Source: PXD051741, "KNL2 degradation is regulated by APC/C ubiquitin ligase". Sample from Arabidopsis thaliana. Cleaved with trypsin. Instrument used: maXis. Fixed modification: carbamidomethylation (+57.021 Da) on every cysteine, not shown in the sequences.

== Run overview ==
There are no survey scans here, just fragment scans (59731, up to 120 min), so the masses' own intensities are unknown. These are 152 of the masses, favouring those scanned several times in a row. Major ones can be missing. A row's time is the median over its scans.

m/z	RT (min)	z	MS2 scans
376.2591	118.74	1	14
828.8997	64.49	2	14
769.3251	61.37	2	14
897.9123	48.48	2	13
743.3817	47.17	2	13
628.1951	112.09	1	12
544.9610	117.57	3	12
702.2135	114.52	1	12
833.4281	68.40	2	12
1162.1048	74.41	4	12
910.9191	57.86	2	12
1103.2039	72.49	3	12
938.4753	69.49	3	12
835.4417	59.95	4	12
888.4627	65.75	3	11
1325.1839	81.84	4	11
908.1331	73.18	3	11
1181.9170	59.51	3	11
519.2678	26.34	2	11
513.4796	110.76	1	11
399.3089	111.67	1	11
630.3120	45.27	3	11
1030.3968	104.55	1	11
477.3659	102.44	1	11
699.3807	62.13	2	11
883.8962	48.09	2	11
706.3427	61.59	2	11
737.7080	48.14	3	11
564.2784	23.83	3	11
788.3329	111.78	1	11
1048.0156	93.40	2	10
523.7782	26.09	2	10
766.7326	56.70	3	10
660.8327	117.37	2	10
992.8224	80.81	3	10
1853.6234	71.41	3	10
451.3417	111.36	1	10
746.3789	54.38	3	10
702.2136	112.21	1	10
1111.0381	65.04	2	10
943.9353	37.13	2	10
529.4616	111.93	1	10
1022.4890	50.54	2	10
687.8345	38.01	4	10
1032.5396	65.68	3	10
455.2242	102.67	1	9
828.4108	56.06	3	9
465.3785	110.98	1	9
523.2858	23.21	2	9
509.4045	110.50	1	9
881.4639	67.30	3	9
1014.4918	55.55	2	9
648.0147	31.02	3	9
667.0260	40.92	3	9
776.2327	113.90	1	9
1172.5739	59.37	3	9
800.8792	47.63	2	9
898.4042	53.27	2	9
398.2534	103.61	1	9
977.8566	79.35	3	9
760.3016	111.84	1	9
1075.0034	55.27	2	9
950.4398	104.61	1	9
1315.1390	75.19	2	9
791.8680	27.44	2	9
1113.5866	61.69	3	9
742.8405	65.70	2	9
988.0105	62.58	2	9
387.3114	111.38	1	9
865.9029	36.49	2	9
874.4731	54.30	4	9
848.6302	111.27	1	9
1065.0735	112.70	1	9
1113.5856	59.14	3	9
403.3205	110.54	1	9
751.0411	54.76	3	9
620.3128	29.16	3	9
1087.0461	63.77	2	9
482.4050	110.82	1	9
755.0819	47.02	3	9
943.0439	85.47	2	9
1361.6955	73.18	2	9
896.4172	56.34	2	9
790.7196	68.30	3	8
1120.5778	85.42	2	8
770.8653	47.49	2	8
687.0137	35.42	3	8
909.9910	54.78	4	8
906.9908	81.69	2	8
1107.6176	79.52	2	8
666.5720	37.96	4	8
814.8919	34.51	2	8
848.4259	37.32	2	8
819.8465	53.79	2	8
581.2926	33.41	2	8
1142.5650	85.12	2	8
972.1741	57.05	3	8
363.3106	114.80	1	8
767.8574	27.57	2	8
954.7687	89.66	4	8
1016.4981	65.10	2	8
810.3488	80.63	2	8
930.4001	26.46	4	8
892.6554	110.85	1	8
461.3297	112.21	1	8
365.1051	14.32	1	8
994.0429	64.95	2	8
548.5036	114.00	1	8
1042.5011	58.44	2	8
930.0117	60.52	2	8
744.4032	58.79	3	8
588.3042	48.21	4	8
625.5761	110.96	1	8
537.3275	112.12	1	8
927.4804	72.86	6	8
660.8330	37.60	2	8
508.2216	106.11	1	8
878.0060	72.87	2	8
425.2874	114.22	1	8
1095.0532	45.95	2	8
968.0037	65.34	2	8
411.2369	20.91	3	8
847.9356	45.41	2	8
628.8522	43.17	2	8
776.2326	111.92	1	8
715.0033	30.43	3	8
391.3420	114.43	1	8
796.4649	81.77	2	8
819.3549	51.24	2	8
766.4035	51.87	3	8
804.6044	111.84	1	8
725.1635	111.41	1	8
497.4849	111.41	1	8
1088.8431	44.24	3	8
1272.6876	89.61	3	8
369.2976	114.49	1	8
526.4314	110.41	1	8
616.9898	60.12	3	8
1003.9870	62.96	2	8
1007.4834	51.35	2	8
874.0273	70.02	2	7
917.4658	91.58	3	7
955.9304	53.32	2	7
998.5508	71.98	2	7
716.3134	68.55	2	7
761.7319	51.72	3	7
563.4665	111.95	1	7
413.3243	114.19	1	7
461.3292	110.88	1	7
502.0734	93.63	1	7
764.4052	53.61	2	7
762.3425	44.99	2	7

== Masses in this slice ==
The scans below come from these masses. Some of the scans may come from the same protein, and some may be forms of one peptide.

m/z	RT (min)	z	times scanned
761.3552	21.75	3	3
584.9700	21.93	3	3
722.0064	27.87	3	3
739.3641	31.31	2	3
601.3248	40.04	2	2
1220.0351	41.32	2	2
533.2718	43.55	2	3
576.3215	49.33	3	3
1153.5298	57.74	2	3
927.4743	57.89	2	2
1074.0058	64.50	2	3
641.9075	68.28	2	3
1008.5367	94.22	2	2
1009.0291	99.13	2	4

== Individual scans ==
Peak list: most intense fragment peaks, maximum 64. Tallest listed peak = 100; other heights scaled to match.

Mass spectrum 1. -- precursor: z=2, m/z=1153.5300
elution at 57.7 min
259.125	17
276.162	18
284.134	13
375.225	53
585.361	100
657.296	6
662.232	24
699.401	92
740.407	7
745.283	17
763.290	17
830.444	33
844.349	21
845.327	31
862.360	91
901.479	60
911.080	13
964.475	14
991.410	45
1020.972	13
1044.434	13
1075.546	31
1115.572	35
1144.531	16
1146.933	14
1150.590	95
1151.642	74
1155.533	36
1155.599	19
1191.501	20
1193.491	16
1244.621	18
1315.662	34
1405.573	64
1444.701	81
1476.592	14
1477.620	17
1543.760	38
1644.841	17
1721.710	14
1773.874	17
Best hit: DSAMEQTVEAEDVAMNPIVEK, 99%
Assignments:
259.125	17 [y(2)-NH3]
276.162	18 [?]
284.134	13 [?]
375.225	53 [y(3)]
585.361	100 [y(5)]
657.296	6 [?]
662.232	24 [b(6)]
699.401	92 [y(6)]
740.407	7 [?]
745.283	17 [b(7)-H2O]
763.290	17 [b(7)]
830.444	33 [y(7)]
844.349	21 [b(8)-H2O]
845.327	31 [b(8)-NH3]
862.360	91 [b(8)]
901.479	60 [y(8)]
911.080	13 [?]
964.475	14 [?]
991.410	45 [b(9)]
1020.972	13 [?]
1044.434	13 [b(10)-H2O]
1075.546	31 [?]
1115.572	35 [y(10)]
1144.531	16 [parent-H2O++]
1146.933	14 [?]
1150.590	95 [?]
1151.642	74 [?]
1155.533	36 [?]
1155.599	19 [?]
1191.501	20 [b(11)]
1193.491	16 [?]
1244.621	18 [y(11)]
1315.662	34 [y(12)]
1405.573	64 [b(13)]
1444.701	81 [y(13)]
1476.592	14 [b(14)]
1477.620	17 [?]
1543.760	38 [y(14)]
1644.841	17 [y(15)]
1721.710	14 [b(16)]
1773.874	17 [?]

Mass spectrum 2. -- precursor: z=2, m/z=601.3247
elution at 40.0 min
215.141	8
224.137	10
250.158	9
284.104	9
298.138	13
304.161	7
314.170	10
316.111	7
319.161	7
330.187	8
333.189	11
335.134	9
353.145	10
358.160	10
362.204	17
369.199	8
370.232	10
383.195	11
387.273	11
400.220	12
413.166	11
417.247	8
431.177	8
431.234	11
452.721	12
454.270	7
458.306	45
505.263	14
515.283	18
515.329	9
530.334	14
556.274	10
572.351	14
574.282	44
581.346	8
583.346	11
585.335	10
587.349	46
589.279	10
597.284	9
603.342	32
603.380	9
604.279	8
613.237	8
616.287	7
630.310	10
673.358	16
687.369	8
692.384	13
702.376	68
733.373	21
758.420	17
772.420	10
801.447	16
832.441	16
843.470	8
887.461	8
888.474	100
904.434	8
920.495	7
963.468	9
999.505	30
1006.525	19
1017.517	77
Best hit: ALESVDEALVR, 99%
Assignments:
215.141	8 [?]
224.137	10 [?]
250.158	9 [?]
284.104	9 [?]
298.138	13 [?]
304.161	7 [?]
314.170	10 [b(3)]
316.111	7 [DEA internal]
319.161	7 [?]
330.187	8 [?]
333.189	11 [?]
335.134	9 [?]
353.145	10 [?]
358.160	10 [?]
362.204	17 [?]
369.199	8 [?]
370.232	10 [?]
383.195	11 [b(4)-H2O]
387.273	11 [y(3)]
400.220	12 [?]
413.166	11 [?]
417.247	8 [?]
431.177	8 [ESVD internal]
431.234	11 [?]
452.721	12 [?]
454.270	7 [?]
458.306	45 [y(4)]
505.263	14 [?]
515.283	18 [?]
515.329	9 [?]
530.334	14 [?]
556.274	10 [?]
572.351	14 [?]
574.282	44 [?]
581.346	8 [?]
583.346	11 [?]
585.335	10 [?]
587.349	46 [y(5)]
589.279	10 [?]
597.284	9 [b(6)-H2O]
603.342	32 [?]
603.380	9 [?]
604.279	8 [?]
613.237	8 [?]
616.287	7 [?]
630.310	10 [?]
673.358	16 [?]
687.369	8 [?]
692.384	13 [?]
702.376	68 [y(6)]
733.373	21 [?]
758.420	17 [?]
772.420	10 [?]
801.447	16 [y(7)]
832.441	16 [?]
843.470	8 [?]
887.461	8 [?]
888.474	100 [y(8)]
904.434	8 [?]
920.495	7 [?]
963.468	9 [?]
999.505	30 [y(9)-H2O]
1006.525	19 [?]
1017.517	77 [y(9)]

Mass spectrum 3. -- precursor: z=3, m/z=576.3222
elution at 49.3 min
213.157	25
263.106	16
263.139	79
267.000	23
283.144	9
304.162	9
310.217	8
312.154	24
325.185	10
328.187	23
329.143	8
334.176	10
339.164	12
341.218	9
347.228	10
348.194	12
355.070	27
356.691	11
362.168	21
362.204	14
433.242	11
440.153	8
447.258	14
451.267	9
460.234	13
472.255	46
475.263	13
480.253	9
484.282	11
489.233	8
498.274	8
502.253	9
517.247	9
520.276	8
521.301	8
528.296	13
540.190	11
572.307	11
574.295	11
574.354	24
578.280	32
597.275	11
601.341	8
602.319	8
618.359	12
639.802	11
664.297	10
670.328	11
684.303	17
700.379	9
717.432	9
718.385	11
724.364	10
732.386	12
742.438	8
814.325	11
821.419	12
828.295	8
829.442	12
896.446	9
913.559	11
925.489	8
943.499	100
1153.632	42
Best hit: LVDFVPLPQAYHSIK, 99%
Assignments:
213.157	25 [b(2)]
263.106	16 [?]
263.139	79 [?]
267.000	23 [?]
283.144	9 [?]
304.162	9 [?]
310.217	8 [?]
312.154	24 [?]
325.185	10 [?]
328.187	23 [b(3)]
329.143	8 [?]
334.176	10 [?]
339.164	12 [?]
341.218	9 [?]
347.228	10 [y(3)]
348.194	12 [?]
355.070	27 [?]
356.691	11 [?]
362.168	21 [VDF internal]
362.204	14 [?]
433.242	11 [?]
440.153	8 [?]
447.258	14 [a(4)]
451.267	9 [?]
460.234	13 [?]
472.255	46 [y(8)++]
475.263	13 [b(4)]
480.253	9 [?]
484.282	11 [y(4)]
489.233	8 [?]
498.274	8 [?]
502.253	9 [?]
517.247	9 [?]
520.276	8 [y(9)-NH3++]
521.301	8 [?]
528.296	13 [?]
540.190	11 [?]
572.307	11 [?]
574.295	11 [?]
574.354	24 [?]
578.280	32 [?]
597.275	11 [PQAYH internal]
601.341	8 [?]
602.319	8 [?]
618.359	12 [?]
639.802	11 [?]
664.297	10 [?]
670.328	11 [?]
684.303	17 [PQAYHS internal]
700.379	9 [y(12)++]
717.432	9 [?]
718.385	11 [y(6)]
724.364	10 [?]
732.386	12 [?]
742.438	8 [?]
814.325	11 [?]
821.419	12 [?]
828.295	8 [?]
829.442	12 [?]
896.446	9 [?]
913.559	11 [?]
925.489	8 [y(8)-H2O]
943.499	100 [y(8)]
1153.632	42 [y(10)]

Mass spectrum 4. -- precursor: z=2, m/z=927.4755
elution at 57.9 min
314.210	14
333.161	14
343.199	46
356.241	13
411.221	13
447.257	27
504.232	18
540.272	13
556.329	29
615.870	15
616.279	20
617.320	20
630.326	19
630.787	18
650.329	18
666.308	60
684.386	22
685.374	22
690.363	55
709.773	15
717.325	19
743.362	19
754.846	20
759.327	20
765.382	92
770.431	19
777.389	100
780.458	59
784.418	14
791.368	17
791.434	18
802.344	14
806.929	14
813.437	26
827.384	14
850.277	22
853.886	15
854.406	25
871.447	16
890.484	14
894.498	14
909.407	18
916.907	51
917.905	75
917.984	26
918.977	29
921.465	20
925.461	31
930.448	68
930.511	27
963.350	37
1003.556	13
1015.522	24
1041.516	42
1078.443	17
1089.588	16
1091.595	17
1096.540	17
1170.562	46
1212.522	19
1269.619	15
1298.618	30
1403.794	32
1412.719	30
Best hit: LESLLQELYVSNSSSGK, 90%
Assignments:
314.210	14 [?]
333.161	14 [?]
343.199	46 [?]
356.241	13 [?]
411.221	13 [?]
447.257	27 [?]
504.232	18 [?]
540.272	13 [?]
556.329	29 [b(5)]
615.870	15 [?]
616.279	20 [?]
617.320	20 [?]
630.326	19 [?]
630.787	18 [?]
650.329	18 [?]
666.308	60 [y(7)]
684.386	22 [b(6)]
685.374	22 [?]
690.363	55 [?]
709.773	15 [?]
717.325	19 [?]
743.362	19 [?]
754.846	20 [?]
759.327	20 [?]
765.382	92 [y(8)]
770.431	19 [?]
777.389	100 [?]
780.458	59 [?]
784.418	14 [?]
791.368	17 [?]
791.434	18 [?]
802.344	14 [?]
806.929	14 [?]
813.437	26 [b(7)]
827.384	14 [?]
850.277	22 [?]
853.886	15 [?]
854.406	25 [?]
871.447	16 [?]
890.484	14 [?]
894.498	14 [?]
909.407	18 [?]
916.907	51 [?]
917.905	75 [?]
917.984	26 [?]
918.977	29 [parent-NH3++]
921.465	20 [?]
925.461	31 [?]
930.448	68 [?]
930.511	27 [?]
963.350	37 [?]
1003.556	13 [?]
1015.522	24 [?]
1041.516	42 [y(10)]
1078.443	17 [?]
1089.588	16 [b(9)]
1091.595	17 [?]
1096.540	17 [?]
1170.562	46 [y(11)]
1212.522	19 [?]
1269.619	15 [?]
1298.618	30 [y(12)]
1403.794	32 [?]
1412.719	30 [?]

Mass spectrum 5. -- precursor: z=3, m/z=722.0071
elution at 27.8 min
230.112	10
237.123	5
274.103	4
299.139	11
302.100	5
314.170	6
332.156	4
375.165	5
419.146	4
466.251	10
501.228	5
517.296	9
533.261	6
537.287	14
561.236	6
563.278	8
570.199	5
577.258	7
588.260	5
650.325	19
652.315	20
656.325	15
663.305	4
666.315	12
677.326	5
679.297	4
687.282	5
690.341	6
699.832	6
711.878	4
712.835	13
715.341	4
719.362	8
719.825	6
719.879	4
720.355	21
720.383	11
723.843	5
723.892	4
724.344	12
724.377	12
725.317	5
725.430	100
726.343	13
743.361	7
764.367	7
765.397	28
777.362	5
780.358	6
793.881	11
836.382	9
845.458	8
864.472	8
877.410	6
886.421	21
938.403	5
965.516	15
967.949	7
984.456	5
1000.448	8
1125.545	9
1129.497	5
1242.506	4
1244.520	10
Best hit: GATYGQTSSPFGNNNHAEIAK, 90%
Assignments:
230.112	10 [b(3)]
237.123	5 [?]
274.103	4 [?]
299.139	11 [?]
302.100	5 [?]
314.170	6 [AEI internal]
332.156	4 [?]
375.165	5 [b(4)-H2O]
419.146	4 [?]
466.251	10 [?]
501.228	5 [?]
517.296	9 [?]
533.261	6 [?]
537.287	14 [?]
561.236	6 [b(6)-NH3]
563.278	8 [?]
570.199	5 [?]
577.258	7 [?]
588.260	5 [?]
650.325	19 [?]
652.315	20 [?]
656.325	15 [y(12)++]
663.305	4 [?]
666.315	12 [?]
677.326	5 [?]
679.297	4 [b(7)]
687.282	5 [?]
690.341	6 [?]
699.832	6 [y(13)++]
711.878	4 [?]
712.835	13 [?]
715.341	4 [?]
719.362	8 [?]
719.825	6 [?]
719.879	4 [?]
720.355	21 [?]
720.383	11 [?]
723.843	5 [?]
723.892	4 [?]
724.344	12 [?]
724.377	12 [?]
725.317	5 [?]
725.430	100 [?]
726.343	13 [?]
743.361	7 [y(14)++]
764.367	7 [?]
765.397	28 [y(7)-NH3]
777.362	5 [?]
780.358	6 [?]
793.881	11 [y(15)++]
836.382	9 [?]
845.458	8 [?]
864.472	8 [?]
877.410	6 [y(17)-H2O++]
886.421	21 [y(17)++]
938.403	5 [?]
965.516	15 [?]
967.949	7 [y(18)++]
984.456	5 [?]
1000.448	8 [b(20)-H2O++]
1125.545	9 [?]
1129.497	5 [?]
1242.506	4 [?]
1244.520	10 [?]

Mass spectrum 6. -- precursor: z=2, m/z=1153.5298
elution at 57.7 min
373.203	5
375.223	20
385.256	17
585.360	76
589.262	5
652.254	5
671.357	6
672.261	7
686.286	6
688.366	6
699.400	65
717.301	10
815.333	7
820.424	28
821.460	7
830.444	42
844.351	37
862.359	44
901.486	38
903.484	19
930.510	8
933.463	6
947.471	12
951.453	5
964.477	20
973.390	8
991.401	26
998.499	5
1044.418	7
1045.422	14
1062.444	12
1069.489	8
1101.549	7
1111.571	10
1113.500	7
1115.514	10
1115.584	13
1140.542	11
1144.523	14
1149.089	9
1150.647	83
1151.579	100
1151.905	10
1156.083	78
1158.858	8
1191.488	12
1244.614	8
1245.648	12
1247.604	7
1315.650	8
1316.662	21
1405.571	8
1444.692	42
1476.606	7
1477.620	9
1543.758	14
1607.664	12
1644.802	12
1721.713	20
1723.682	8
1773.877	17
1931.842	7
Same precursor as scan 1 and at about the same time. Shared peaks include scan 1's y(6), y(7), y(8), y(10), y(11), y(12), y(13) and y(14).
Best hit: DSAMEQTVEAEDVAMNPIVEK, 99%
Assignments:
373.203	5 [?]
375.223	20 [y(3)]
385.256	17 [?]
585.360	76 [y(5)]
589.262	5 [?]
652.254	5 [?]
671.357	6 [?]
672.261	7 [?]
686.286	6 [?]
688.366	6 [?]
699.400	65 [y(6)]
717.301	10 [?]
815.333	7 [?]
820.424	28 [?]
821.460	7 [?]
830.444	42 [y(7)]
844.351	37 [b(8)-H2O]
862.359	44 [b(8)]
901.486	38 [y(8)]
903.484	19 [?]
930.510	8 [?]
933.463	6 [?]
947.471	12 [?]
951.453	5 [y(17)++]
964.477	20 [?]
973.390	8 [b(9)-H2O]
991.401	26 [b(9)]
998.499	5 [?]
1044.418	7 [b(10)-H2O]
1045.422	14 [b(10)-NH3]
1062.444	12 [b(10)]
1069.489	8 [?]
1101.549	7 [?]
1111.571	10 [?]
1113.500	7 [?]
1115.514	10 [?]
1115.584	13 [y(10)]
1140.542	11 [?]
1144.523	14 [parent-H2O++]
1149.089	9 [?]
1150.647	83 [?]
1151.579	100 [?]
1151.905	10 [?]
1156.083	78 [?]
1158.858	8 [?]
1191.488	12 [b(11)]
1244.614	8 [y(11)]
1245.648	12 [?]
1247.604	7 [?]
1315.650	8 [y(12)]
1316.662	21 [?]
1405.571	8 [b(13)]
1444.692	42 [y(13)]
1476.606	7 [b(14)]
1477.620	9 [b(14) iso1]
1543.758	14 [y(14)]
1607.664	12 [b(15)]
1644.802	12 [y(15)]
1721.713	20 [b(16)]
1723.682	8 [?]
1773.877	17 [?]
1931.842	7 [b(18)]

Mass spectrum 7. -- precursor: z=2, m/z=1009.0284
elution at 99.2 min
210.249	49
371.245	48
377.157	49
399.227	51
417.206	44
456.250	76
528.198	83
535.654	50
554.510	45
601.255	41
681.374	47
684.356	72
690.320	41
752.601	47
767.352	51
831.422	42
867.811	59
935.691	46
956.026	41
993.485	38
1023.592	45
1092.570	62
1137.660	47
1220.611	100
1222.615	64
Best hit: DIIGVDAIGAVIEDLGFN[Deamidated]GK, 55%
Assignments:
210.249	49 [?]
371.245	48 [?]
377.157	49 [?]
399.227	51 [b(4)]
417.206	44 [?]
456.250	76 [?]
528.198	83 [?]
535.654	50 [?]
554.510	45 [?]
601.255	41 [?]
681.374	47 [?]
684.356	72 [b(7)]
690.320	41 [?]
752.601	47 [?]
767.352	51 [?]
831.422	42 [?]
867.811	59 [?]
935.691	46 [?]
956.026	41 [?]
993.485	38 [y(9)]
1023.592	45 [?]
1092.570	62 [y(10)]
1137.660	47 [b(12)]
1220.611	100 [y(12)]
1222.615	64 [?]

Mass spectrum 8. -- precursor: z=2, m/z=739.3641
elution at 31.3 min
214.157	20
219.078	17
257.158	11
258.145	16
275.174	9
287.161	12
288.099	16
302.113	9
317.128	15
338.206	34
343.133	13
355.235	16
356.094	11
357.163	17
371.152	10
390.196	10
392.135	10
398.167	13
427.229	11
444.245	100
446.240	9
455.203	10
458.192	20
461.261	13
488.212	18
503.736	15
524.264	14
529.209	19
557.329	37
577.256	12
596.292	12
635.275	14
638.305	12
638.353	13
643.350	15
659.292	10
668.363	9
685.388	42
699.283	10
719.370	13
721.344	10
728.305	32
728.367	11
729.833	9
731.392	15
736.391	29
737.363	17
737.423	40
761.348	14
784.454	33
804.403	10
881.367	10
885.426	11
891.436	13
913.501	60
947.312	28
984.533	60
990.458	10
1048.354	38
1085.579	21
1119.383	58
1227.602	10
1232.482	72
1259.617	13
Best hit: MSSSTAEVQLPAEK, 99%
Assignments:
214.157	20 [?]
219.078	17 [b(2)]
257.158	11 [?]
258.145	16 [y(2)-H2O]
275.174	9 [?]
287.161	12 [?]
288.099	16 [b(3)-H2O]
302.113	9 [?]
317.128	15 [?]
338.206	34 [?]
343.133	13 [?]
355.235	16 [?]
356.094	11 [?]
357.163	17 [?]
371.152	10 [?]
390.196	10 [?]
392.135	10 [?]
398.167	13 [?]
427.229	11 [?]
444.245	100 [y(4)]
446.240	9 [?]
455.203	10 [?]
458.192	20 [?]
461.261	13 [?]
488.212	18 [?]
503.736	15 [?]
524.264	14 [?]
529.209	19 [?]
557.329	37 [y(5)]
577.256	12 [?]
596.292	12 [?]
635.275	14 [?]
638.305	12 [?]
638.353	13 [?]
643.350	15 [?]
659.292	10 [?]
668.363	9 [y(6)-NH3]
685.388	42 [y(6)]
699.283	10 [?]
719.370	13 [?]
721.344	10 [?]
728.305	32 [?]
728.367	11 [?]
729.833	9 [?]
731.392	15 [?]
736.391	29 [?]
737.363	17 [?]
737.423	40 [?]
761.348	14 [?]
784.454	33 [y(7)]
804.403	10 [?]
881.367	10 [?]
885.426	11 [?]
891.436	13 [?]
913.501	60 [y(8)]
947.312	28 [?]
984.533	60 [y(9)]
990.458	10 [?]
1048.354	38 [?]
1085.579	21 [y(10)]
1119.383	58 [?]
1227.602	10 [?]
1232.482	72 [?]
1259.617	13 [?]

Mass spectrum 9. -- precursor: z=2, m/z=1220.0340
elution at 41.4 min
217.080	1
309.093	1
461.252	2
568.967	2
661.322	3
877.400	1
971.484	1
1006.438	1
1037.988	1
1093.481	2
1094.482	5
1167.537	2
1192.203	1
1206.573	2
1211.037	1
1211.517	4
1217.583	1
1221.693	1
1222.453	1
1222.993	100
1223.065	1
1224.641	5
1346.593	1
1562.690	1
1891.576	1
Best hit: STDQSVDEEELISEDTPQSSSR, 30% or STDQSVDEEEIISEDTPQSSSR, 30%
These differ only by I and L, which have the same mass.
Assignments (first sequence):
217.080	1 [?]
309.093	1 [?]
461.252	2 [?]
568.967	2 [?]
661.322	3 [y(6)]
877.400	1 [y(8)]
971.484	1 [?]
1006.438	1 [y(9)]
1037.988	1 [?]
1093.481	2 [y(10)]
1094.482	5 [?]
1167.537	2 [y(21)-H2O++]
1192.203	1 [?]
1206.573	2 [y(11)]
1211.037	1 [parent-H2O++]
1211.517	4 [parent-NH3++]
1217.583	1 [?]
1221.693	1 [?]
1222.453	1 [?]
1222.993	100 [?]
1223.065	1 [?]
1224.641	5 [?]
1346.593	1 [b(12)]
1562.690	1 [b(14)]
1891.576	1 [?]

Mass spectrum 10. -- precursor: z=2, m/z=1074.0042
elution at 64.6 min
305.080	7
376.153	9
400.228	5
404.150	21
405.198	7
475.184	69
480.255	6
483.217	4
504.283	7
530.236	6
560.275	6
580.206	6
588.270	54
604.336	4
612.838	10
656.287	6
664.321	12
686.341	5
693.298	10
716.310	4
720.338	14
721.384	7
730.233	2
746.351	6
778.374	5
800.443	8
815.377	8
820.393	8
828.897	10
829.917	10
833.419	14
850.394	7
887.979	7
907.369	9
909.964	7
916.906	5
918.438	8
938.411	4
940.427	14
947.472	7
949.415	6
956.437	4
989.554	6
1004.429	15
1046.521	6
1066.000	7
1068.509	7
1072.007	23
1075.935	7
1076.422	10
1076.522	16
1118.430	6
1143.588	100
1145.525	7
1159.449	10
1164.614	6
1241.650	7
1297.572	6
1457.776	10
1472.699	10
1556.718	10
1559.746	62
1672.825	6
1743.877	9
Best hit: [Acetyl]-M[Oxidation]DVAISDDVPVNLESVEEK, 99%
Assignments:
305.080	7 [b(2)]
376.153	9 [a(3)]
400.228	5 [?]
404.150	21 [b(3)]
405.198	7 [y(3)]
475.184	69 [b(4)]
480.255	6 [?]
483.217	4 [?]
504.283	7 [?]
530.236	6 [?]
560.275	6 [a(5)]
580.206	6 [?]
588.270	54 [b(5)]
604.336	4 [?]
612.838	10 [y(11)-H2O++]
656.287	6 [?]
664.321	12 [?]
686.341	5 [?]
693.298	10 [?]
716.310	4 [?]
720.338	14 [y(6)]
721.384	7 [?]
730.233	2 [?]
746.351	6 [?]
778.374	5 [?]
800.443	8 [?]
815.377	8 [?]
820.393	8 [?]
828.897	10 [?]
829.917	10 [?]
833.419	14 [y(7)]
850.394	7 [?]
887.979	7 [?]
907.369	9 [?]
909.964	7 [?]
916.906	5 [?]
918.438	8 [?]
938.411	4 [?]
940.427	14 [b(9)-CH4SO]
947.472	7 [y(8)]
949.415	6 [?]
956.437	4 [?]
989.554	6 [?]
1004.429	15 [b(9)]
1046.521	6 [y(9)]
1066.000	7 [?]
1068.509	7 [?]
1072.007	23 [?]
1075.935	7 [?]
1076.422	10 [?]
1076.522	16 [?]
1118.430	6 [?]
1143.588	100 [y(10)]
1145.525	7 [?]
1159.449	10 [?]
1164.614	6 [?]
1241.650	7 [?]
1297.572	6 [b(12)-NH3]
1457.776	10 [?]
1472.699	10 [y(13)]
1556.718	10 [b(14)]
1559.746	62 [y(14)]
1672.825	6 [y(15)]
1743.877	9 [y(16)]

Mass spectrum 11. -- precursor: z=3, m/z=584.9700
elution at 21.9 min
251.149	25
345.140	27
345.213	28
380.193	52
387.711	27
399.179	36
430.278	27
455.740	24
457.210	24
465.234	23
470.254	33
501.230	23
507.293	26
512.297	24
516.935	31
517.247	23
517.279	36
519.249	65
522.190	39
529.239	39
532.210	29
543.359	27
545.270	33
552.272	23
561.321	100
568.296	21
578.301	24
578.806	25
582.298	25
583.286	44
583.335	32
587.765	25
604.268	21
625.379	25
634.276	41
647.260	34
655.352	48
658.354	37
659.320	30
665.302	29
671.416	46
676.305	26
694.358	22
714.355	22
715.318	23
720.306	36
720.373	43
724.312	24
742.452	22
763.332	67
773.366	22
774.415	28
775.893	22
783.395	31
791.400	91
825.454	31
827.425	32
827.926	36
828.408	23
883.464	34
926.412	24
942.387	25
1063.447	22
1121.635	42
Best hit: VSQEGMPHLETAKPTK, 90%
Assignments:
251.149	25 [?]
345.140	27 [?]
345.213	28 [y(3)]
380.193	52 [?]
387.711	27 [?]
399.179	36 [?]
430.278	27 [?]
455.740	24 [?]
457.210	24 [?]
465.234	23 [?]
470.254	33 [?]
501.230	23 [b(5)]
507.293	26 [?]
512.297	24 [?]
516.935	31 [?]
517.247	23 [?]
517.279	36 [?]
519.249	65 [?]
522.190	39 [?]
529.239	39 [?]
532.210	29 [?]
543.359	27 [?]
545.270	33 [?]
552.272	23 [?]
561.321	100 [y(10)++]
568.296	21 [?]
578.301	24 [?]
578.806	25 [?]
582.298	25 [?]
583.286	44 [?]
583.335	32 [?]
587.765	25 [?]
604.268	21 [?]
625.379	25 [?]
634.276	41 [?]
647.260	34 [?]
655.352	48 [y(12)++]
658.354	37 [?]
659.320	30 [?]
665.302	29 [?]
671.416	46 [?]
676.305	26 [?]
694.358	22 [?]
714.355	22 [?]
715.318	23 [?]
720.306	36 [?]
720.373	43 [?]
724.312	24 [?]
742.452	22 [?]
763.332	67 [?]
773.366	22 [?]
774.415	28 [?]
775.893	22 [?]
783.395	31 [?]
791.400	91 [?]
825.454	31 [?]
827.425	32 [y(15)++]
827.926	36 [y(15)++ iso1]
828.408	23 [?]
883.464	34 [?]
926.412	24 [?]
942.387	25 [?]
1063.447	22 [?]
1121.635	42 [y(10)]

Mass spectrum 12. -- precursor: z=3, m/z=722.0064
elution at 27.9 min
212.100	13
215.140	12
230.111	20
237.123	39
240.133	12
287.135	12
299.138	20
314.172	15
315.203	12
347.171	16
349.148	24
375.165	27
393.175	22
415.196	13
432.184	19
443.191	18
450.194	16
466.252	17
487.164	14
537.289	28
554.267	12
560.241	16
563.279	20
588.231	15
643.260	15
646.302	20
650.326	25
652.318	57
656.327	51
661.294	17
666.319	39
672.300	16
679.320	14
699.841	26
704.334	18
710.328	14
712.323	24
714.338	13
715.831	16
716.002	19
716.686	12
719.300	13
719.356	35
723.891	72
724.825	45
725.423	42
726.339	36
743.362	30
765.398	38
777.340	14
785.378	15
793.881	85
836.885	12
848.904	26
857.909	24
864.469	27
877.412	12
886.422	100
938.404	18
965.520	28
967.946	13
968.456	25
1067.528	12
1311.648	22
Same precursor as scan 5 and at about the same time. The peaks in common include that scan's b(3), y(12)++, y(13)++, y(14)++, y(15)++, y(17)++ and y(18)++.
Best hit: GATYGQTSSPFGNNNHAEIAK, 90%
Assignments:
212.100	13 [b(3)-H2O]
215.140	12 [?]
230.111	20 [b(3)]
237.123	39 [?]
240.133	12 [?]
287.135	12 [GQT internal]
299.138	20 [?]
314.172	15 [AEI internal]
315.203	12 [?]
347.171	16 [?]
349.148	24 [YGQ internal]
375.165	27 [b(4)-H2O]
393.175	22 [b(4)]
415.196	13 [?]
432.184	19 [b(5)-H2O]
443.191	18 [?]
450.194	16 [b(5)]
466.252	17 [?]
487.164	14 [?]
537.289	28 [?]
554.267	12 [?]
560.241	16 [b(6)-H2O]
563.279	20 [?]
588.231	15 [?]
643.260	15 [?]
646.302	20 [?]
650.326	25 [?]
652.318	57 [?]
656.327	51 [y(12)++]
661.294	17 [b(7)-H2O]
666.319	39 [?]
672.300	16 [?]
679.320	14 [y(19)+++]
699.841	26 [y(13)++]
704.334	18 [?]
710.328	14 [?]
712.323	24 [?]
714.338	13 [?]
715.831	16 [?]
716.002	19 [parent-H2O+++]
716.686	12 [?]
719.300	13 [?]
719.356	35 [?]
723.891	72 [?]
724.825	45 [?]
725.423	42 [?]
726.339	36 [?]
743.362	30 [y(14)++]
765.398	38 [y(7)-NH3]
777.340	14 [?]
785.378	15 [y(15)-NH3++]
793.881	85 [y(15)++]
836.885	12 [?]
848.904	26 [y(16)-H2O++]
857.909	24 [y(16)++]
864.469	27 [?]
877.412	12 [y(17)-H2O++]
886.422	100 [y(17)++]
938.404	18 [?]
965.520	28 [?]
967.946	13 [y(18)++]
968.456	25 [y(18)++ iso1]
1067.528	12 [y(10)]
1311.648	22 [y(12)]

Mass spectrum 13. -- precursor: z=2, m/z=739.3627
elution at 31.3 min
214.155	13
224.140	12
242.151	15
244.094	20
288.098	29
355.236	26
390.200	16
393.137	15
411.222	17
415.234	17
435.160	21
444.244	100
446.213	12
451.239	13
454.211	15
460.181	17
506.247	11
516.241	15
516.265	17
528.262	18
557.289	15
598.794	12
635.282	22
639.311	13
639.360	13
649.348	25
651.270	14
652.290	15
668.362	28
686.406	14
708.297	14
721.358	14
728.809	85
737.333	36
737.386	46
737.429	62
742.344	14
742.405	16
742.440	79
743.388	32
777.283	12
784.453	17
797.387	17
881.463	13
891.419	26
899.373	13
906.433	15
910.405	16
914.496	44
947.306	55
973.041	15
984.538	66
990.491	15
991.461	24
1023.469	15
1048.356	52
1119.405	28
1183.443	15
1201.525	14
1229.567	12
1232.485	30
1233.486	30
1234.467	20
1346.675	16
Same precursor as scan 8 and at about the same time. Recurring here: that scan's y(4), y(7) and y(9).
Best hit: MSSSTAEVQLPAEK, 90%
Assignments:
214.155	13 [?]
224.140	12 [?]
242.151	15 [?]
244.094	20 [?]
288.098	29 [b(3)-H2O]
355.236	26 [?]
390.200	16 [?]
393.137	15 [?]
411.222	17 [?]
415.234	17 [?]
435.160	21 [?]
444.244	100 [y(4)]
446.213	12 [?]
451.239	13 [?]
454.211	15 [?]
460.181	17 [?]
506.247	11 [?]
516.241	15 [?]
516.265	17 [?]
528.262	18 [?]
557.289	15 [?]
598.794	12 [?]
635.282	22 [?]
639.311	13 [?]
639.360	13 [?]
649.348	25 [?]
651.270	14 [?]
652.290	15 [?]
668.362	28 [y(6)-NH3]
686.406	14 [?]
708.297	14 [?]
721.358	14 [?]
728.809	85 [?]
737.333	36 [?]
737.386	46 [?]
737.429	62 [?]
742.344	14 [?]
742.405	16 [?]
742.440	79 [?]
743.388	32 [?]
777.283	12 [?]
784.453	17 [y(7)]
797.387	17 [?]
881.463	13 [?]
891.419	26 [?]
899.373	13 [?]
906.433	15 [?]
910.405	16 [?]
914.496	44 [?]
947.306	55 [?]
973.041	15 [?]
984.538	66 [y(9)]
990.491	15 [?]
991.461	24 [?]
1023.469	15 [?]
1048.356	52 [?]
1119.405	28 [?]
1183.443	15 [?]
1201.525	14 [?]
1229.567	12 [?]
1232.485	30 [?]
1233.486	30 [?]
1234.467	20 [?]
1346.675	16 [y(13)]

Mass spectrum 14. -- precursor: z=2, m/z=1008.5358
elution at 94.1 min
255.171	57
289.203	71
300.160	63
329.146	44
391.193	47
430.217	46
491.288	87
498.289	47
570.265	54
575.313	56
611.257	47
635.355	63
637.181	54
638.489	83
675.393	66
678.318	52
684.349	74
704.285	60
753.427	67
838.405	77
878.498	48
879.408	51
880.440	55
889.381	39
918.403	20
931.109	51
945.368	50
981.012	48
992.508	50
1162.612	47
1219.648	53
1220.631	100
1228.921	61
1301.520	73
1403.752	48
Best hit: DIIGVDAIGAVIEDLGFNGK, 90%
Assignments:
255.171	57 [?]
289.203	71 [?]
300.160	63 [?]
329.146	44 [?]
391.193	47 [?]
430.217	46 [?]
491.288	87 [?]
498.289	47 [b(5)]
570.265	54 [?]
575.313	56 [?]
611.257	47 [?]
635.355	63 [y(6)]
637.181	54 [?]
638.489	83 [?]
675.393	66 [?]
678.318	52 [?]
684.349	74 [b(7)]
704.285	60 [?]
753.427	67 [?]
838.405	77 [?]
878.498	48 [?]
879.408	51 [y(8)]
880.440	55 [?]
889.381	39 [?]
918.403	20 [?]
931.109	51 [?]
945.368	50 [?]
981.012	48 [?]
992.508	50 [y(9)]
1162.612	47 [y(11)]
1219.648	53 [y(12)]
1220.631	100 [?]
1228.921	61 [?]
1301.520	73 [?]
1403.752	48 [y(14)]

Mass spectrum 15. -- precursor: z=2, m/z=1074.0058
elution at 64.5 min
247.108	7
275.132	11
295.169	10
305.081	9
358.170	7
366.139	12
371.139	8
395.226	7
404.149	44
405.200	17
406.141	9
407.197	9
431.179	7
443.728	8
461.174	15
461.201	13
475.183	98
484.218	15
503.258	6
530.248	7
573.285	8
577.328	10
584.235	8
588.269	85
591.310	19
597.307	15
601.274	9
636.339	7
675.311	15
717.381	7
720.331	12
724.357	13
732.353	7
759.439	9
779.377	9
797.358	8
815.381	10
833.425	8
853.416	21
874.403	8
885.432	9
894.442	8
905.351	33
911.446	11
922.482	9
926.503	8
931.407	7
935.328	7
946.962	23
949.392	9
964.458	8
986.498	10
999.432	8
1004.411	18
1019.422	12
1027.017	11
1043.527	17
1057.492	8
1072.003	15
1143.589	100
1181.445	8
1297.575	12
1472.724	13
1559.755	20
The same precursor as scan 10 and at about the same time. Recurring here: that scan's b(5), b(9), y(3), y(6), y(7), y(10), y(13) and y(14).
Best hit: [Acetyl]-M[Oxidation]DVAISDDVPVNLESVEEK, 99%
Assignments:
247.108	7 [?]
275.132	11 [?]
295.169	10 [?]
305.081	9 [b(2)]
358.170	7 [?]
366.139	12 [?]
371.139	8 [?]
395.226	7 [?]
404.149	44 [b(3)]
405.200	17 [y(3)]
406.141	9 [?]
407.197	9 [?]
431.179	7 [ISDD internal]
443.728	8 [?]
461.174	15 [?]
461.201	13 [?]
475.183	98 [b(4)]
484.218	15 [?]
503.258	6 [?]
530.248	7 [?]
573.285	8 [y(5)-H2O]
577.328	10 [?]
584.235	8 [?]
588.269	85 [b(5)]
591.310	19 [y(5)]
597.307	15 [?]
601.274	9 [?]
636.339	7 [?]
675.311	15 [b(6)]
717.381	7 [?]
720.331	12 [y(6)]
724.357	13 [?]
732.353	7 [?]
759.439	9 [?]
779.377	9 [?]
797.358	8 [?]
815.381	10 [?]
833.425	8 [y(7)]
853.416	21 [?]
874.403	8 [?]
885.432	9 [?]
894.442	8 [?]
905.351	33 [b(8)]
911.446	11 [?]
922.482	9 [?]
926.503	8 [?]
931.407	7 [?]
935.328	7 [?]
946.962	23 [?]
949.392	9 [?]
964.458	8 [?]
986.498	10 [?]
999.432	8 [?]
1004.411	18 [b(9)]
1019.422	12 [?]
1027.017	11 [?]
1043.527	17 [?]
1057.492	8 [?]
1072.003	15 [?]
1143.589	100 [y(10)]
1181.445	8 [?]
1297.575	12 [b(12)-NH3]
1472.724	13 [y(13)]
1559.755	20 [y(14)]

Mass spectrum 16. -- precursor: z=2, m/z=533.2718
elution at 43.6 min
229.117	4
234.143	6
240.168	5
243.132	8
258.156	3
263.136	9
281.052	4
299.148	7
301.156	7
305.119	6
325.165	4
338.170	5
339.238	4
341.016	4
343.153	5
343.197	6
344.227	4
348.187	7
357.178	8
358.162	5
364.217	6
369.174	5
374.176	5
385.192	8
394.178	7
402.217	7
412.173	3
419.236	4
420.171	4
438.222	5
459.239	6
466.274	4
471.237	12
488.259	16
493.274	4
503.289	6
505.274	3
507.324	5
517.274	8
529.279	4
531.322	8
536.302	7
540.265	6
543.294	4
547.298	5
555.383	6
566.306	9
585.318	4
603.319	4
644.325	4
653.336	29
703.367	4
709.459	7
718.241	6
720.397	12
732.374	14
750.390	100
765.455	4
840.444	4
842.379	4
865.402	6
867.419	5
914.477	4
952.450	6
Best hit: ISDPSFRPF, 99%
Assignments:
229.117	4 [?]
234.143	6 [?]
240.168	5 [?]
243.132	8 [?]
258.156	3 [?]
263.136	9 [y(2)]
281.052	4 [?]
299.148	7 [?]
301.156	7 [?]
305.119	6 [?]
325.165	4 [?]
338.170	5 [?]
339.238	4 [?]
341.016	4 [?]
343.153	5 [?]
343.197	6 [?]
344.227	4 [?]
348.187	7 [?]
357.178	8 [?]
358.162	5 [?]
364.217	6 [?]
369.174	5 [?]
374.176	5 [?]
385.192	8 [?]
394.178	7 [?]
402.217	7 [y(3)-NH3]
412.173	3 [?]
419.236	4 [y(3)]
420.171	4 [?]
438.222	5 [?]
459.239	6 [?]
466.274	4 [?]
471.237	12 [?]
488.259	16 [PSFR internal]
493.274	4 [?]
503.289	6 [?]
505.274	3 [?]
507.324	5 [?]
517.274	8 [?]
529.279	4 [?]
531.322	8 [?]
536.302	7 [?]
540.265	6 [?]
543.294	4 [?]
547.298	5 [?]
555.383	6 [?]
566.306	9 [y(4)]
585.318	4 [?]
603.319	4 [?]
644.325	4 [?]
653.336	29 [y(5)]
703.367	4 [?]
709.459	7 [?]
718.241	6 [?]
720.397	12 [?]
732.374	14 [y(6)-H2O]
750.390	100 [y(6)]
765.455	4 [?]
840.444	4 [?]
842.379	4 [?]
865.402	6 [?]
867.419	5 [?]
914.477	4 [?]
952.450	6 [y(8)]

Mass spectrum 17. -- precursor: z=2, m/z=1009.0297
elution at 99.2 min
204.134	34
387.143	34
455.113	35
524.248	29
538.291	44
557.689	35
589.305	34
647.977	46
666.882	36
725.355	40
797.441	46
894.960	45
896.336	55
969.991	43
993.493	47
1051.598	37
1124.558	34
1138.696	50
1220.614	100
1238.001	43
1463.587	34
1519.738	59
Best hit: DIIGVDAIGAVIEDLGFN[Deamidated]GK, 60%
Assignments:
204.134	34 [y(2)]
387.143	34 [?]
455.113	35 [?]
524.248	29 [?]
538.291	44 [?]
557.689	35 [?]
589.305	34 [?]
647.977	46 [?]
666.882	36 [?]
725.355	40 [?]
797.441	46 [b(8)]
894.960	45 [y(18)++]
896.336	55 [?]
969.991	43 [?]
993.493	47 [y(9)]
1051.598	37 [?]
1124.558	34 [?]
1138.696	50 [?]
1220.614	100 [y(12)]
1238.001	43 [?]
1463.587	34 [?]
1519.738	59 [y(15)]

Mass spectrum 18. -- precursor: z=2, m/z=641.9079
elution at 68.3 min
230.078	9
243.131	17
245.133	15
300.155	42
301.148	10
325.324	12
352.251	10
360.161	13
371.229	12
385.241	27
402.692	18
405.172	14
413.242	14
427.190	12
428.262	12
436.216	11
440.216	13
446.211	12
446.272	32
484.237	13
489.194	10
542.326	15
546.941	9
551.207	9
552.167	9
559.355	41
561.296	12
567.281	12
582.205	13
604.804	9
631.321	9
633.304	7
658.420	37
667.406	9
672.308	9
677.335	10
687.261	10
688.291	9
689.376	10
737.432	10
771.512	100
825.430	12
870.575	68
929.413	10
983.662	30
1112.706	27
Best hit: VAEIVLVLSALR, 99%
Assignments:
230.078	9 [?]
243.131	17 [?]
245.133	15 [?]
300.155	42 [b(3)]
301.148	10 [?]
325.324	12 [?]
352.251	10 [?]
360.161	13 [?]
371.229	12 [VLSA internal]
385.241	27 [?]
402.692	18 [?]
405.172	14 [?]
413.242	14 [b(4)]
427.190	12 [?]
428.262	12 [y(4)-H2O]
436.216	11 [?]
440.216	13 [?]
446.211	12 [?]
446.272	32 [y(4)]
484.237	13 [?]
489.194	10 [?]
542.326	15 [y(5)-NH3]
546.941	9 [?]
551.207	9 [?]
552.167	9 [?]
559.355	41 [y(5)]
561.296	12 [?]
567.281	12 [?]
582.205	13 [?]
604.804	9 [?]
631.321	9 [?]
633.304	7 [?]
658.420	37 [y(6)]
667.406	9 [?]
672.308	9 [?]
677.335	10 [?]
687.261	10 [?]
688.291	9 [?]
689.376	10 [?]
737.432	10 [?]
771.512	100 [y(7)]
825.430	12 [?]
870.575	68 [y(8)]
929.413	10 [?]
983.662	30 [y(9)]
1112.706	27 [y(10)]

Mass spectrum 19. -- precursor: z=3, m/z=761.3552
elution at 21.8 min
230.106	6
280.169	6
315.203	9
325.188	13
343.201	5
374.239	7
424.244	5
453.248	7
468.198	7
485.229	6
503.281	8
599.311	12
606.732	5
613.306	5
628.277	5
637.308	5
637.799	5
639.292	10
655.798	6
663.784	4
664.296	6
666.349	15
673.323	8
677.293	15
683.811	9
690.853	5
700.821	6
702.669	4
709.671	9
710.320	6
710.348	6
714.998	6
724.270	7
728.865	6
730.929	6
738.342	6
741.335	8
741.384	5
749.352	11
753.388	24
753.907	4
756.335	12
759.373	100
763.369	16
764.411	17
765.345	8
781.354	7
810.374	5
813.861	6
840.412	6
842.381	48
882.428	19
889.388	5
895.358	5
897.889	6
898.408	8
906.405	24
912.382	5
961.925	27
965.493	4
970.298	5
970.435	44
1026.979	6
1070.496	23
Best hit: AASLQQGGDKNDSQESYEVQK, 99%
Assignments:
230.106	6 [?]
280.169	6 [?]
315.203	9 [a(4)]
325.188	13 [b(4)-H2O]
343.201	5 [b(4)]
374.239	7 [y(3)]
424.244	5 [?]
453.248	7 [b(5)-H2O]
468.198	7 [?]
485.229	6 [?]
503.281	8 [y(4)]
599.311	12 [b(6)]
606.732	5 [?]
613.306	5 [?]
628.277	5 [b(13)-NH3++]
637.308	5 [?]
637.799	5 [?]
639.292	10 [?]
655.798	6 [?]
663.784	4 [y(11)++]
664.296	6 [?]
666.349	15 [y(5)]
673.323	8 [?]
677.293	15 [?]
683.811	9 [?]
690.853	5 [?]
700.821	6 [b(14)++]
702.669	4 [?]
709.671	9 [?]
710.320	6 [?]
710.348	6 [?]
714.998	6 [?]
724.270	7 [?]
728.865	6 [?]
730.929	6 [?]
738.342	6 [?]
741.335	8 [?]
741.384	5 [?]
749.352	11 [?]
753.388	24 [y(6)]
753.907	4 [?]
756.335	12 [b(15)-H2O++]
759.373	100 [?]
763.369	16 [?]
764.411	17 [?]
765.345	8 [b(15)++]
781.354	7 [?]
810.374	5 [b(9)-H2O]
813.861	6 [y(14)++]
840.412	6 [?]
842.381	48 [y(15)++]
882.428	19 [y(7)]
889.388	5 [?]
895.358	5 [?]
897.889	6 [y(16)-NH3++]
898.408	8 [?]
906.405	24 [y(16)++]
912.382	5 [?]
961.925	27 [y(17)-NH3++]
965.493	4 [?]
970.298	5 [?]
970.435	44 [y(17)++]
1026.979	6 [y(18)++]
1070.496	23 [y(19)++]

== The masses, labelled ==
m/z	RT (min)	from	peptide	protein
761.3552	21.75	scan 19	AASLQQGGDKNDSQESYEVQK	AT3G11560 protein (Q8H0W4)
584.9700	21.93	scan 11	VSQEGMPHLETAKPTK	RING/FYVE/PHD zinc finger superfamily protein (Q9C6P8)
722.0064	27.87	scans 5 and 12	GATYGQTSSPFGNNNHAEIAK	RING/FYVE/PHD zinc finger superfamily protein (Q9C6P8)
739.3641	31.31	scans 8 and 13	MSSSTAEVQLPAEK	RING/FYVE/PHD zinc finger superfamily protein (Q9C6P8)
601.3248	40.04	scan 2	ALESVDEALVR	AT3G11560 protein (Q8H0W4)
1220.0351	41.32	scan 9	STDQSVDEEELISEDTPQSSSR (only a guess)	AT3G11560 protein (Q8H0W4), if the peptide is right
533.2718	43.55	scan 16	ISDPSFRPF	RING/FYVE/PHD zinc finger superfamily protein (Q9C6P8)
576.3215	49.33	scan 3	LVDFVPLPQAYHSIK	AT3G11560 protein (Q8H0W4)
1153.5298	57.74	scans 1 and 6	DSAMEQTVEAEDVAMNPIVEK	RING/FYVE/PHD zinc finger superfamily protein (Q9C6P8)
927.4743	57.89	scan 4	LESLLQELYVSNSSSGK	AT3G11560 protein (Q8H0W4)
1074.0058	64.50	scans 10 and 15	[Acetyl]-M[Oxidation]DVAISDDVPVNLESVEEK	RING/FYVE/PHD zinc finger superfamily protein (Q9C6P8)
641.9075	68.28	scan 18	VAEIVLVLSALR	RING/FYVE/PHD zinc finger superfamily protein (Q9C6P8)
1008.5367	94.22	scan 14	DIIGVDAIGAVIEDLGFNGK	RING/FYVE/PHD zinc finger superfamily protein (Q9C6P8)
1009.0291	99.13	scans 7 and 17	DIIGVDAIGAVIEDLGFN[Deamidated]GK (uncertain)	RING/FYVE/PHD zinc finger superfamily protein (Q9C6P8), if the peptide is right

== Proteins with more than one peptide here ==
- Scans 1, 5, 6, 8, 10, 11, 12, 13, 14, 15, 16 and 18: 8 peptides of RING/FYVE/PHD zinc finger superfamily protein (At1g50620, Q9C6P8). These scans cover residues 1-19, 44-55, 89-108, 252-260, 274-294, 395-408 and 417-453 of its 629 residues. Scans 7 and 17 may belong here too.
- Scans 2, 3, 4 and 19: 4 peptides of AT3G11560 protein (At3g11560, Q8H0W4). These scans cover residues 301-315, 546-573 and 604-624 of its 872 residues. Scan 9 may belong here too.